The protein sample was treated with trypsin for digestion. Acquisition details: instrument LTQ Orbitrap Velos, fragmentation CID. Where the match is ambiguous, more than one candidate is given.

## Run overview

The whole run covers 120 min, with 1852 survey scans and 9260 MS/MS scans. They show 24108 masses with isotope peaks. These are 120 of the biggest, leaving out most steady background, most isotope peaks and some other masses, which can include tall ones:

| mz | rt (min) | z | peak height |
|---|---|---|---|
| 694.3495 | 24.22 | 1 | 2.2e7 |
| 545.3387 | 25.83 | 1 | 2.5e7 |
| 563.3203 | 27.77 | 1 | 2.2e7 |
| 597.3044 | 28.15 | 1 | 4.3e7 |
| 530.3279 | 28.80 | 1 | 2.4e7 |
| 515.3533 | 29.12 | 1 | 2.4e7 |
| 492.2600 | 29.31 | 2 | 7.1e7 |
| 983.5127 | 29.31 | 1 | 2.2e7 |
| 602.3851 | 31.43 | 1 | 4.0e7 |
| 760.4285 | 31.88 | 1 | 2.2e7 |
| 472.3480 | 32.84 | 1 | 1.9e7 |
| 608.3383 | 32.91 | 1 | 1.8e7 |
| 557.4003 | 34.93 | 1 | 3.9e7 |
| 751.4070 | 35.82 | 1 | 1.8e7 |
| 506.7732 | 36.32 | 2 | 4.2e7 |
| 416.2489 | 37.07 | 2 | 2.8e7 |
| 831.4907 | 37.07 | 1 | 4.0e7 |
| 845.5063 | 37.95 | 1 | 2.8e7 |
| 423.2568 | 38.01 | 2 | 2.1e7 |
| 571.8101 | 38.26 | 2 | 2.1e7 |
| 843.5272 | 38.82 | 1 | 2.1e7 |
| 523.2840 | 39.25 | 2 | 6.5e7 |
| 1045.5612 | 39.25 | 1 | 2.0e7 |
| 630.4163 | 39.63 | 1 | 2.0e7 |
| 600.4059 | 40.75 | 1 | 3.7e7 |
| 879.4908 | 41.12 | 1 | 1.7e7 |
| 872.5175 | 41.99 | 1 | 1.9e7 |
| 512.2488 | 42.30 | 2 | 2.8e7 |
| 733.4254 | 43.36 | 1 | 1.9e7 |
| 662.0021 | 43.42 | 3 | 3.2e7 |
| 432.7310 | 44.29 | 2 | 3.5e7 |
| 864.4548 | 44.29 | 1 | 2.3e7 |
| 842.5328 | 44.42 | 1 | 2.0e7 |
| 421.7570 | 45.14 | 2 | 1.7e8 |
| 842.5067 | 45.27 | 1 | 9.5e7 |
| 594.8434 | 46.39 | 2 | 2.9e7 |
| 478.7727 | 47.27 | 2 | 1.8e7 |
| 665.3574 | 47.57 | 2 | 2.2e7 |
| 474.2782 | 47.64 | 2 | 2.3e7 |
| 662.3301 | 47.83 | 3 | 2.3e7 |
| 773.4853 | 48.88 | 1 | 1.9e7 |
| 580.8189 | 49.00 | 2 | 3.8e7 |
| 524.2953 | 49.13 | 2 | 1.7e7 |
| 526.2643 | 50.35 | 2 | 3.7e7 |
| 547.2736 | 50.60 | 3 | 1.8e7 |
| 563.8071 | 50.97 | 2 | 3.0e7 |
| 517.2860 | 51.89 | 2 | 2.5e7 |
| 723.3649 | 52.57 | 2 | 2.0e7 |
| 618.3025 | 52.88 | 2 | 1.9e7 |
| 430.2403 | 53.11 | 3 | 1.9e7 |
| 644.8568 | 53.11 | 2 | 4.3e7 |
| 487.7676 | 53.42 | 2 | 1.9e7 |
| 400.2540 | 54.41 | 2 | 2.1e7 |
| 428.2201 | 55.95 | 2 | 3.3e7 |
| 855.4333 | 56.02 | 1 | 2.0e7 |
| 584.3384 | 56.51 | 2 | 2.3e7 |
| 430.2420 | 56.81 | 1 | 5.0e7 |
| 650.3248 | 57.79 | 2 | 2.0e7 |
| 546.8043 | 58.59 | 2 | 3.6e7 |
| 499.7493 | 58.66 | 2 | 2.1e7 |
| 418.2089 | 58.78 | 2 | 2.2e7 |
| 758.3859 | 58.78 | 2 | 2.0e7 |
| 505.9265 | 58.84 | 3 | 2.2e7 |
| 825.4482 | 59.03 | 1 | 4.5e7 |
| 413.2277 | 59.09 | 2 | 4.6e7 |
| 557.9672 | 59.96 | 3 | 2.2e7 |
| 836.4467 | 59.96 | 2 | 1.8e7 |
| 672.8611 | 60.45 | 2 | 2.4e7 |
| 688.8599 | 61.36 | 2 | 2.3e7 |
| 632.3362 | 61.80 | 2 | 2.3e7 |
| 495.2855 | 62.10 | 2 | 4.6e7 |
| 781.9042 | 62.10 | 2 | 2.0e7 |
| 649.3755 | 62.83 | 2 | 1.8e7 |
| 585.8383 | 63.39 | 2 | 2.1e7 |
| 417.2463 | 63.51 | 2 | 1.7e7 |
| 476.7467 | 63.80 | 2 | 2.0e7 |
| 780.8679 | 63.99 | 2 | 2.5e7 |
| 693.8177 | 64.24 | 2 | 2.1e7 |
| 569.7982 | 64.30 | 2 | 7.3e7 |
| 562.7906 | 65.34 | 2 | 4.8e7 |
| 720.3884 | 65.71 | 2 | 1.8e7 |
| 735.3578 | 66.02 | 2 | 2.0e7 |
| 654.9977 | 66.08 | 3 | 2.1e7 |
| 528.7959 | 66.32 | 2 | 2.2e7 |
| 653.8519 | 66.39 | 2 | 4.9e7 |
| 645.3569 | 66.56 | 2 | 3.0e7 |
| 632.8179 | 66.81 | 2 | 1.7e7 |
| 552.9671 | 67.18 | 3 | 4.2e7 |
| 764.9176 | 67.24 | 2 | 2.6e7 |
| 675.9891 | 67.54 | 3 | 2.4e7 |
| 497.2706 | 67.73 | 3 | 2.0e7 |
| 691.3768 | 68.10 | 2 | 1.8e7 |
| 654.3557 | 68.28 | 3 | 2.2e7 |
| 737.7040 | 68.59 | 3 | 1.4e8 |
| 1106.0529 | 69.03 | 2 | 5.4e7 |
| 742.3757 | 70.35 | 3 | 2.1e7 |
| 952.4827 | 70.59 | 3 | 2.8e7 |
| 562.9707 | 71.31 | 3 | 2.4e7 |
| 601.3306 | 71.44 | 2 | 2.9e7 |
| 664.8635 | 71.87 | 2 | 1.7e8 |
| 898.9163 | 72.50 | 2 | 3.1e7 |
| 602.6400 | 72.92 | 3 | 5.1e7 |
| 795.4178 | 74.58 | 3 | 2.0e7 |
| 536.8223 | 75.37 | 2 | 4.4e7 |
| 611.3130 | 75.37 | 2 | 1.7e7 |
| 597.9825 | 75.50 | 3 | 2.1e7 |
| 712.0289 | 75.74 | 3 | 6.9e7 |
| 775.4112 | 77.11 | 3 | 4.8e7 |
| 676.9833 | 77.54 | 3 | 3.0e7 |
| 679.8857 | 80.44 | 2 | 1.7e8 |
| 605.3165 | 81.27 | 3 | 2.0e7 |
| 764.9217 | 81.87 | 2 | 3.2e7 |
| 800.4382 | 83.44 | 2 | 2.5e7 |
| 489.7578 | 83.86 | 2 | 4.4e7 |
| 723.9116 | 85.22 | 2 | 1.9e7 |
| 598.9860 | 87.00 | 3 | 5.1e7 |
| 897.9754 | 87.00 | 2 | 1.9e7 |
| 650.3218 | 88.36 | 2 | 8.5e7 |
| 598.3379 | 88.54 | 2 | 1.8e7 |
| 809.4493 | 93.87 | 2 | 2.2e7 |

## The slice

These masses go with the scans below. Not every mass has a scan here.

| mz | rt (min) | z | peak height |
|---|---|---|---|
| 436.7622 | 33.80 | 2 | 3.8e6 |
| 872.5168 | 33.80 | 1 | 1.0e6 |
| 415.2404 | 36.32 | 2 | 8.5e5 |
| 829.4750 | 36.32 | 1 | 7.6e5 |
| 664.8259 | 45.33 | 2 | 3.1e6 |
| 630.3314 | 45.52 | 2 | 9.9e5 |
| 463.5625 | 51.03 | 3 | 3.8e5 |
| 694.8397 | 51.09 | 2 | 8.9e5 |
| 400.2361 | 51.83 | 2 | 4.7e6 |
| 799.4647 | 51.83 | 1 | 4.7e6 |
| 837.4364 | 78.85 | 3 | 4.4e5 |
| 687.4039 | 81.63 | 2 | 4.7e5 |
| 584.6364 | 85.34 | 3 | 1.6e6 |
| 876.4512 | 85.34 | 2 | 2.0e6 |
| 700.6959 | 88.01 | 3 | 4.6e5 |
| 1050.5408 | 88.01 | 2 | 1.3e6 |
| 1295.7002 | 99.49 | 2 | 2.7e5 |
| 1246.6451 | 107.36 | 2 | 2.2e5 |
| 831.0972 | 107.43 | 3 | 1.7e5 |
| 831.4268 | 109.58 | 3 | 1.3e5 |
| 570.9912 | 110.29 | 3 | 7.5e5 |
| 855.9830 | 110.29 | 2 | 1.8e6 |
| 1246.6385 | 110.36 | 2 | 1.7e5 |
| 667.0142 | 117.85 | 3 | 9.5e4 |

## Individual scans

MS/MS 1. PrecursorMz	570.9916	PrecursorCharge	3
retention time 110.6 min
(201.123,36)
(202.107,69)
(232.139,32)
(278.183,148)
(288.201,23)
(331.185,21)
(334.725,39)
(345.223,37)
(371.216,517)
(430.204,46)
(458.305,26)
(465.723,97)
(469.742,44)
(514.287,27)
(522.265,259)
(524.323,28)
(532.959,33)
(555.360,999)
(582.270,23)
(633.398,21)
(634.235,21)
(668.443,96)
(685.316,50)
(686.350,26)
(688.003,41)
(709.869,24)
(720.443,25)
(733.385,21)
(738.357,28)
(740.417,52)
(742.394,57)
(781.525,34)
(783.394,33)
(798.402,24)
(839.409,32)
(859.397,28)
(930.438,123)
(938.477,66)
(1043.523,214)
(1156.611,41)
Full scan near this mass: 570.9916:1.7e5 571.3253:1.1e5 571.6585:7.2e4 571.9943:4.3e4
Possible peptides:
#1 SGETEEILALLPLLGR (0.90)
Explained peaks:
- y5+, 555.36
- b10+, 1043.52
- y5++, 278.18
- b9+, 930.44
- y6+, 668.44
- b11+, 1156.61
- y6++, 334.73
- y3+, 345.22
- y7+, 781.53
- y2+, 232.14
- b8+, 859.40
- y4+, 458.31

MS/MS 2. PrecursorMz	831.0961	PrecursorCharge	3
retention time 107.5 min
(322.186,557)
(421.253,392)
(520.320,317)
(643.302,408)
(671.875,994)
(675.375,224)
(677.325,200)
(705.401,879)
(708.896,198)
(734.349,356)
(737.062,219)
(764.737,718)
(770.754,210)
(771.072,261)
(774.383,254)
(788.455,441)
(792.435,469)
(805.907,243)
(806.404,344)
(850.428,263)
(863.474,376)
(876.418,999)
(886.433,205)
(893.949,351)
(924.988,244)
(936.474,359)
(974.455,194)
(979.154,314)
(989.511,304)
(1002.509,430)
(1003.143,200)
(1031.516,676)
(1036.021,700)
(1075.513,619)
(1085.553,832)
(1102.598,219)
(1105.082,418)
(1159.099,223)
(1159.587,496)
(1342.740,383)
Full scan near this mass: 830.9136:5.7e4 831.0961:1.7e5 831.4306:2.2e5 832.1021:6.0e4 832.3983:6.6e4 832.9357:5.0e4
Possible peptides:
#1 LVEWDPFSTPILTEASGQVVFR (0.90)
Explained peaks:
- y6+, 705.40
- b9+, 1075.51
- y2+, 322.19
- y7+, 792.44
- b5+, 643.30
- y3+, 421.25
- y8+, 863.47
- y4+, 520.32
- y17++, 924.99
- y13++, 708.90
- b8+, 974.46

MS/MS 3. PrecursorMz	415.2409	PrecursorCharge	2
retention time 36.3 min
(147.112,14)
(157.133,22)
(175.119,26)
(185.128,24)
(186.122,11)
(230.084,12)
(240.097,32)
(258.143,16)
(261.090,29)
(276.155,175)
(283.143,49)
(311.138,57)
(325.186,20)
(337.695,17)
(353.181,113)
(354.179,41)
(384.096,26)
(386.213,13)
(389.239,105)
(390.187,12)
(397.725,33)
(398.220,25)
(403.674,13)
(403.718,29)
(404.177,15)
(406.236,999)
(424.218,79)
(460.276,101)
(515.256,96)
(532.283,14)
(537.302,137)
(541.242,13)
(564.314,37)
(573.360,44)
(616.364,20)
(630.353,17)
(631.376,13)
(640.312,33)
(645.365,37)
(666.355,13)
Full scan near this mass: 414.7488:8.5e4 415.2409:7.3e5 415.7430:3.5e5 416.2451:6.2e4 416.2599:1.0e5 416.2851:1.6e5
Possible peptides:
#1 QQLAIEK (0.95)
Explained peaks:
- parent-H2O++, 406.24
- y2+, 276.16
- b5-NH3+, 537.30
- b3-NH3+, 353.18
- y3+, 389.24
- y4+, 460.28
- b4-NH3+, 424.22
- y5+, 573.36
- b2-NH3+, 240.10
- internal LA, 185.13
- internal LA-CO, 157.13
- y2-H2O+, 258.14
- y1+, 147.11

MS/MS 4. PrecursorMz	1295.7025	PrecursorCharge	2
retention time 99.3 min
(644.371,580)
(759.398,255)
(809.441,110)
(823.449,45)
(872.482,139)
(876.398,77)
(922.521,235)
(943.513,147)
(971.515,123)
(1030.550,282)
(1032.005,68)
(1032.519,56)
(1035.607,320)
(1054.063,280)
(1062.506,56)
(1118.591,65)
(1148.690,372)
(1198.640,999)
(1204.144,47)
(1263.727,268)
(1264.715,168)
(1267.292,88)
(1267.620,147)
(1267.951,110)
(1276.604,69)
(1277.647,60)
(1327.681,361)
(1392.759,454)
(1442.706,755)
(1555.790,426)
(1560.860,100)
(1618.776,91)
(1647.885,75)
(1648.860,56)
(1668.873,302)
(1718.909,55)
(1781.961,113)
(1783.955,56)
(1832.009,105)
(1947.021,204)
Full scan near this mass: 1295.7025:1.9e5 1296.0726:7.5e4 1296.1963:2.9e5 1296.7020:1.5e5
Possible peptides:
#1 ALAVEPEVILLDEPASALDPISTAR (0.95)
Explained peaks:
- y12+, 1198.64
- y14+, 1442.71
- y6+, 644.37
- b13+, 1392.76
- y15+, 1555.79
- b11+, 1148.69
- y13+, 1327.68
- b10+, 1035.61
- y16+, 1668.87
- y10+, 1030.55
- y20++, 1054.06
- b12+, 1263.73
- y7+, 759.40
- b9+, 922.52
- b19+, 1947.02
- y9+, 943.51
- y8+, 872.48
- y17+, 1781.96
- b8+, 809.44
- b18+, 1832.01
- b15+, 1560.86
- b16+, 1647.89
- y21++, 1118.59
- b17+, 1718.91

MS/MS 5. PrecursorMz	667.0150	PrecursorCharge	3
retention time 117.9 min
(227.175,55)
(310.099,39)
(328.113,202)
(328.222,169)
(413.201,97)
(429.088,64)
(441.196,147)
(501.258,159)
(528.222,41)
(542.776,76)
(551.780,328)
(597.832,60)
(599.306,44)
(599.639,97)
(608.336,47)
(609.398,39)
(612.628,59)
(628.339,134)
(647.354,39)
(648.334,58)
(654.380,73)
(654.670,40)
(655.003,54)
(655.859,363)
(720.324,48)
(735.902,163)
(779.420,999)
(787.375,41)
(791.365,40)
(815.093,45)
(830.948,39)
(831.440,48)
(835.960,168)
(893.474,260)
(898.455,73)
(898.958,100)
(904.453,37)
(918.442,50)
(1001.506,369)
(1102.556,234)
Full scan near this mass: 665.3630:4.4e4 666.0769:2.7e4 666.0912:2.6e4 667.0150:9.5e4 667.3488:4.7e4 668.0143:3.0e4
Possible peptides:
#1 DPDISYIVSALDNLVAHR with an M+1 precursor (0.90)
Explained peaks:
- y14++, 779.42
- y16++, 893.47
- b3+, 328.11
- y15++, 835.96
- y13++, 735.90
- b4+, 441.20
- y17+++, 628.34
- a4+, 413.20
- y11++, 597.83
- b5+, 528.22
- b3-H2O+, 310.10

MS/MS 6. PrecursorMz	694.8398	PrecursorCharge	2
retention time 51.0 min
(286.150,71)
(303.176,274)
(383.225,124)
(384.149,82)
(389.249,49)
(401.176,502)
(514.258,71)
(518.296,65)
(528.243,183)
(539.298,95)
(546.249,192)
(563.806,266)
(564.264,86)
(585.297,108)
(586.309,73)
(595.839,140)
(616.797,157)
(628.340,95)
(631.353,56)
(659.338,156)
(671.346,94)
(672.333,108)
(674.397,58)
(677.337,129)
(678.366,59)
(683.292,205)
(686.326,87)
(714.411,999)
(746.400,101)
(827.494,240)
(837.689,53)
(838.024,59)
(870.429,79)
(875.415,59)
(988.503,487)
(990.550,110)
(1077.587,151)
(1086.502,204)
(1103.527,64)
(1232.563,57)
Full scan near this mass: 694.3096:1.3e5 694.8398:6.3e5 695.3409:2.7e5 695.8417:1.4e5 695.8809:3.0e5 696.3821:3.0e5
Possible peptides:
#1 REDLADAVSEAGR (0.99)
Explained peaks:
- b3+, 401.18
- y10+, 988.50
- y3+, 303.18
- b6-NH3+, 683.29
- b10+, 1086.50
- y7-NH3+, 672.33
- b5+, 585.30
- y7-H2O+, 671.35
- parent-NH3++, 686.33
- b3-NH3+, 384.15
- b8+, 870.43
- b4+, 514.26
- b2+, 286.15
- y11+, 1103.53
- y9+, 875.42
- y12+, 1232.56

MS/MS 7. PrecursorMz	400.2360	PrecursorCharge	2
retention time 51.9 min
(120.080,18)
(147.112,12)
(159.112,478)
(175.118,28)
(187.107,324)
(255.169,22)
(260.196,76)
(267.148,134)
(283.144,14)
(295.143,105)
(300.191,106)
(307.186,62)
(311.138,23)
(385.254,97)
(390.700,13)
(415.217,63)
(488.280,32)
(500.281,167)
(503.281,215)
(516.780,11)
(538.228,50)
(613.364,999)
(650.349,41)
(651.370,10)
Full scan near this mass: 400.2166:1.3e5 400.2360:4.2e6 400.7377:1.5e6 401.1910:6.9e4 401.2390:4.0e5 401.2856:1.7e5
Possible peptides:
#1 SVLDPIR (0.95)
Explained peaks:
- y5+, 613.36
- a2+, 159.11
- b2+, 187.11
- y4+, 500.28
- b3+, 300.19
- y3+, 385.25
- b4+, 415.22
- y5++, 307.19
- y1+, 175.12

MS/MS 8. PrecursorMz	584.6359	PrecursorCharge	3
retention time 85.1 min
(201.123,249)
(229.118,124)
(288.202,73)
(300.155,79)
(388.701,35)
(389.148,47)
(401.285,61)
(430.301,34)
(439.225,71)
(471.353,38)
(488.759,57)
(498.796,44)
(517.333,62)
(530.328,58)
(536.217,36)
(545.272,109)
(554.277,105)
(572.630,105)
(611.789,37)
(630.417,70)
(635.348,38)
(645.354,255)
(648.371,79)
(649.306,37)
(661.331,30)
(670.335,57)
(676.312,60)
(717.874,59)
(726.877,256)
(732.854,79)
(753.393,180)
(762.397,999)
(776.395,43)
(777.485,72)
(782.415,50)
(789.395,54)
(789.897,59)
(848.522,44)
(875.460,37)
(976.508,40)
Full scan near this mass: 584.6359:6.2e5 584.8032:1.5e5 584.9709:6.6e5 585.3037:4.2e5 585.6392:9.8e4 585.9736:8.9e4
Possible peptides:
#1 DLAIHPVETMDELIR (0.99)
Explained peaks:
- y13++, 762.40
- y12++, 726.88
- y5+, 645.35
- a2+, 201.12
- y13-H2O++, 753.39
- b2+, 229.12
- b10-H2O++, 545.27
- b10++, 554.28
- b13++, 732.85
- b3+, 300.16
- y2+, 288.20
- y7++, 439.23
- y3+, 401.29
- b12++, 676.31
- y12-H2O++, 717.87
- b14++ iso1, 789.90
- y4+, 530.33
- y11++, 670.34
- b9++, 488.76
- b14++, 789.40
- y6+, 776.40
- b9+, 976.51
- b11++, 611.79
- b8+, 875.46
- y6++, 388.70
- y11-H2O++, 661.33

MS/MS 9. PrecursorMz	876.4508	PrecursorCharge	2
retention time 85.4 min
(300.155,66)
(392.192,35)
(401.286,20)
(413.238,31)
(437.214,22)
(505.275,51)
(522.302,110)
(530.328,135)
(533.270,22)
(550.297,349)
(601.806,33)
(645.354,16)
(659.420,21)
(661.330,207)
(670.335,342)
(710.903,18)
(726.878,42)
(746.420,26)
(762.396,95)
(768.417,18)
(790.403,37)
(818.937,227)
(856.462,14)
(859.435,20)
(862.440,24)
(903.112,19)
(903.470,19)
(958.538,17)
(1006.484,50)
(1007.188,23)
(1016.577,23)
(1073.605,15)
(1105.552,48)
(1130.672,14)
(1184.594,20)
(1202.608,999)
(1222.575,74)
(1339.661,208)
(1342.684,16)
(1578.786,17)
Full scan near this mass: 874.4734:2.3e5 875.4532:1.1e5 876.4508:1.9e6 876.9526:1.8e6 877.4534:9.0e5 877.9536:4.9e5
The same neutral mass as scan 8, at another charge and at about the same time. Shared peaks include scan 8's b3+, y3+, y4+, y5+, y11++, y12++ and y13++.
Possible peptides:
#1 DLAIHPVETMDELIR (0.99)
Explained peaks:
- y10+, 1202.61
- b5+, 550.30
- y11++, 670.34
- y14++, 818.94
- y11+, 1339.66
- y11-H2O++, 661.33
- y4+, 530.33
- a5+, 522.30
- y13++, 762.40
- b11+, 1222.58
- b3+, 300.16
- y8+, 1006.48
- y9+, 1105.55
- y12++, 726.88
- y10++, 601.81
- b4+, 413.24
- b7+, 746.42
- y3+, 401.29
- y10-H2O+, 1184.59
- y7-H2O+, 859.44
- y5+, 645.35

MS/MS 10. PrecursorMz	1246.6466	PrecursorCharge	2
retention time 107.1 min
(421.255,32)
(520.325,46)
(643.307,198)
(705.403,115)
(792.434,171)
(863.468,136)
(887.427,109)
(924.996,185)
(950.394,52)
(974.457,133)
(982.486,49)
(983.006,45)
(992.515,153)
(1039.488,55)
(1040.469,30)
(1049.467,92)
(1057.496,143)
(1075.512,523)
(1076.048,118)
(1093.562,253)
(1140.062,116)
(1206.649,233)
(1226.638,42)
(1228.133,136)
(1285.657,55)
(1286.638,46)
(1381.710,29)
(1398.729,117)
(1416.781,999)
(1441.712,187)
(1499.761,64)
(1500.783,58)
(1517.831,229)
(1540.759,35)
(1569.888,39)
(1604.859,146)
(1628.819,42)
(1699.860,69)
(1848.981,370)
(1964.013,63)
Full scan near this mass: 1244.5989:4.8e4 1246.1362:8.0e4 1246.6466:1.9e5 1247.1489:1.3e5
Possible peptides:
#1 LVEWDPFSTPILTEASGQVVFR with an M+1 precursor (0.99)
Explained peaks:
- y13+, 1416.78
- b9+, 1075.51
- y17+, 1848.98
- y10+, 1093.56
- y11+, 1206.65
- y14+, 1517.83
- b5+, 643.31
- y17++, 925.00
- y7+, 792.43
- y9+, 992.52
- y15+, 1604.86
- b9-H2O+, 1057.50
- y8+, 863.47
- b8+, 974.46
- b12+, 1398.73
- y20++, 1140.06
- y6+, 705.40
- b7+, 887.43
- b15+, 1699.86
- y18+, 1964.01
- y4+, 520.33
- b14+, 1628.82
- y3+, 421.26

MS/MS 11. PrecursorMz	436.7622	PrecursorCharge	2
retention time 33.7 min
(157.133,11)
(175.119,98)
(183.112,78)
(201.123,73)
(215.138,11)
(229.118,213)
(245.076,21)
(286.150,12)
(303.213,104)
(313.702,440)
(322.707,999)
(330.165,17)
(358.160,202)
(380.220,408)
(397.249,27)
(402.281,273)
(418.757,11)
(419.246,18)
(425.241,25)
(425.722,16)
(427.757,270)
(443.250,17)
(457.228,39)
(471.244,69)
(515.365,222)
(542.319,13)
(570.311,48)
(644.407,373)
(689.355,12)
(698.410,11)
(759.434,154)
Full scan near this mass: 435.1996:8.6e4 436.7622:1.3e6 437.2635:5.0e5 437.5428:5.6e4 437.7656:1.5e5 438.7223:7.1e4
Possible peptides:
#1 IDEIVKR (0.95)
Explained peaks:
- y5++, 322.71
- y5-H2O++, 313.70
- y6++, 380.22
- y5+, 644.41
- y3+, 402.28
- parent-H2O++, 427.76
- y4+, 515.37
- b2+, 229.12
- b3+, 358.16
- y6+, 759.43
- y2+, 303.21
- y1+, 175.12
- a2+, 201.12
- b4+, 471.24
- b5+, 570.31
- internal DEIV, 457.23
- internal DE, 245.08
- a4+, 443.25
- a3+, 330.17
- a5+, 542.32
- b6+, 698.41

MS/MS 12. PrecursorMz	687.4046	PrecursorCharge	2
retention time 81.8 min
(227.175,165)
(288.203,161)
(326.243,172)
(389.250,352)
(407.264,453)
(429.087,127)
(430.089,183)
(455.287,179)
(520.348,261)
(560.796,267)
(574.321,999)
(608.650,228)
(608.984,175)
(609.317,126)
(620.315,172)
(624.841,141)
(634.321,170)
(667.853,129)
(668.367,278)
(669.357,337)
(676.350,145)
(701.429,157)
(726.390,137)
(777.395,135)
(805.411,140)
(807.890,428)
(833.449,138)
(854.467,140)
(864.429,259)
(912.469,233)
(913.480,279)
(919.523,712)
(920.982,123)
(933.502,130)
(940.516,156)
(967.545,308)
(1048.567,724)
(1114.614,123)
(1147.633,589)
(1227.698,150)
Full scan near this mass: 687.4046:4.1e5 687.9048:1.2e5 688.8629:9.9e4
Possible peptides:
#1 LLVEGQDVIFLK (0.99)
Explained peaks:
- y10++, 574.32
- y9+, 1048.57
- y8+, 919.52
- y10+, 1147.63
- y3+, 407.26
- b9+, 967.55
- y4+, 520.35
- b4+, 455.29
- b3+, 326.24
- b2+, 227.18
- b11+, 1227.70
- b8+, 854.47
- b10+, 1114.61

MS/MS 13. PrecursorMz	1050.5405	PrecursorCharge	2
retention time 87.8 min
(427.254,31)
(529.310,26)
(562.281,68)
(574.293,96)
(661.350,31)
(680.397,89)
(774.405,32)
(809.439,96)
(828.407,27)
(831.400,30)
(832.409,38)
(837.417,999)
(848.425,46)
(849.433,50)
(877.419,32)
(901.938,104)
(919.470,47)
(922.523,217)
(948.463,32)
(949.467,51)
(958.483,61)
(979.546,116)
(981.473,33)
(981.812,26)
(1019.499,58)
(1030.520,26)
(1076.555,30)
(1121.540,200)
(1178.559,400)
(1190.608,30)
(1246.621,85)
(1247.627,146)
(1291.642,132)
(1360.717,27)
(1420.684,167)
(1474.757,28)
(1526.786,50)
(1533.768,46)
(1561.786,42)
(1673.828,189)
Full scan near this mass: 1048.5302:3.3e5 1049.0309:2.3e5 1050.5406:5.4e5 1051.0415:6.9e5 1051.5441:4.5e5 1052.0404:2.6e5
Possible peptides:
#1 AILEPGVEIGPFCTVGENVR (0.99)
Explained peaks:
- y16++, 837.42
- y11+, 1178.56
- b9+, 922.52
- y10+, 1121.54
- y16+, 1673.83
- y13+, 1420.68
- y12+, 1291.64
- b10+, 979.55
- y17++, 901.94
- y5+, 574.29
- b8+, 809.44
- b7+, 680.40
- y18++, 958.48
- y18-H2O++, 949.47
- b15+, 1526.79
- y8+, 877.42
- y7+, 774.41
- b4+, 427.25
- y16-H2O++, 828.41

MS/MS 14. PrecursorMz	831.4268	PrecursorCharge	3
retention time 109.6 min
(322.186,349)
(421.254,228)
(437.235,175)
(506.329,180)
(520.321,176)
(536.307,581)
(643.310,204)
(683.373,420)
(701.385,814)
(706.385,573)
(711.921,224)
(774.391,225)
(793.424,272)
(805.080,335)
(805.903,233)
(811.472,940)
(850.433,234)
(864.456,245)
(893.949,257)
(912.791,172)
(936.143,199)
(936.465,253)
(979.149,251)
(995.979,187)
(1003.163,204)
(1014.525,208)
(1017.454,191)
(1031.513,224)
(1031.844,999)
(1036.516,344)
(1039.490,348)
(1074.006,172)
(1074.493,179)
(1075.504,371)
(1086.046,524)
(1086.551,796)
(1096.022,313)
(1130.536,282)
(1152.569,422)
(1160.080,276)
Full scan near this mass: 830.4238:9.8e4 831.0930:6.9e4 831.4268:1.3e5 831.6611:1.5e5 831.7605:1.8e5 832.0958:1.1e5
Relative to scan 2, the neutral mass is about 0.99 Da heavier. Shared peaks include that scan's b5+, b9+, y2+, y3+ and y4+. Shifted by that mass: that scan's y6+ to 706.39, y7+ to 793.42, y8+ to 864.46.
Possible peptides:
#1 LVEWDPFSTPILTEASGQ[Deamidated]VVFR (0.85)
Explained peaks:
- y6+, 706.39
- b9+, 1075.50
- y2+, 322.19
- y7+, 793.42
- y8+, 864.46
- y3+, 421.25
- b5+, 643.31
- y4+, 520.32

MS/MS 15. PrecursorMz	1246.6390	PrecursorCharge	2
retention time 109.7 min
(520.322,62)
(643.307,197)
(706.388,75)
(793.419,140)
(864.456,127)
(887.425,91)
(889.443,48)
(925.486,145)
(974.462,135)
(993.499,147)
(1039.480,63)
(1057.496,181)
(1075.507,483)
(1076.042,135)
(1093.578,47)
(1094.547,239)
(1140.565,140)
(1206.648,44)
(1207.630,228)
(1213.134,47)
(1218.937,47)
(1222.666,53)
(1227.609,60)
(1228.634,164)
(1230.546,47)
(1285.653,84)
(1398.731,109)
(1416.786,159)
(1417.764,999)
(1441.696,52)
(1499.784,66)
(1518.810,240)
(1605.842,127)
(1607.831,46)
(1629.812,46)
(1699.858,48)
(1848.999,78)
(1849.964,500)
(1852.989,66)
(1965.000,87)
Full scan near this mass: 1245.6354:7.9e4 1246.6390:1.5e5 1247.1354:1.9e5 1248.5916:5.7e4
Same neutral mass as scan 14, in a different charge state and at about the same time. Recurring here: that scan's b5+, b9+, y4+, y6+, y7+ and y8+.
Possible peptides:
#1 LVEWDPFSTPILTEASGQ[Deamidated]VVFR (0.95)
Explained peaks:
- y13+, 1417.76
- y17+, 1849.96
- b9+, 1075.51
- y14+, 1518.81
- y10+, 1094.55
- y11+, 1207.63
- b5+, 643.31
- b9-H2O+, 1057.50
- y9+, 993.50
- y17++, 925.49
- y7+, 793.42
- y20++, 1140.57
- b8+, 974.46
- y19++, 1076.04
- y8+, 864.46
- y15+, 1605.84
- b12+, 1398.73
- b7+, 887.43
- y18+, 1965.00
- b11+, 1285.65
- y6+, 706.39
- b13+, 1499.78
- y4+, 520.32
- b15+, 1699.86

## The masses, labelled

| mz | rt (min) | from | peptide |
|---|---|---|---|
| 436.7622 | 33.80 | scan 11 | IDEIVKR |
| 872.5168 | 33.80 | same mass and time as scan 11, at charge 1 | IDEIVKR |
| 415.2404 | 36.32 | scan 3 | QQLAIEK |
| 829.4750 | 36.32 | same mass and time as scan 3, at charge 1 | QQLAIEK |
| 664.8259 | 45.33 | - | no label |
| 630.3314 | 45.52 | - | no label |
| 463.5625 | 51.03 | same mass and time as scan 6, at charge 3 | REDLADAVSEAGR |
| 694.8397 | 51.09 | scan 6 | REDLADAVSEAGR |
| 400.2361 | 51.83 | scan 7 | SVLDPIR |
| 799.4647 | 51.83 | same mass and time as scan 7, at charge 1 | SVLDPIR |
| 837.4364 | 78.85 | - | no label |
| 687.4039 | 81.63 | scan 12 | LLVEGQDVIFLK |
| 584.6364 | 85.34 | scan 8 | DLAIHPVETMDELIR |
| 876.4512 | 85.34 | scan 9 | DLAIHPVETMDELIR |
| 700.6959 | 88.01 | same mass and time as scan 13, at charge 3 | AILEPGVEIGPFCTVGENVR |
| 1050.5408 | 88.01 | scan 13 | AILEPGVEIGPFCTVGENVR |
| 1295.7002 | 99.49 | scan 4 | ALAVEPEVILLDEPASALDPISTAR |
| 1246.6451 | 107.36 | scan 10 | LVEWDPFSTPILTEASGQVVFR with an M+1 precursor |
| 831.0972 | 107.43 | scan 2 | LVEWDPFSTPILTEASGQVVFR |
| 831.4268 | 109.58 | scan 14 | LVEWDPFSTPILTEASGQ[Deamidated]VVFR |
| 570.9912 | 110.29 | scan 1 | SGETEEILALLPLLGR |
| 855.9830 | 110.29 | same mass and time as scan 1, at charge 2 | SGETEEILALLPLLGR |
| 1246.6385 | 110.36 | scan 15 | LVEWDPFSTPILTEASGQ[Deamidated]VVFR |
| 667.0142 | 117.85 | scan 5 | DPDISYIVSALDNLVAHR with an M+1 precursor |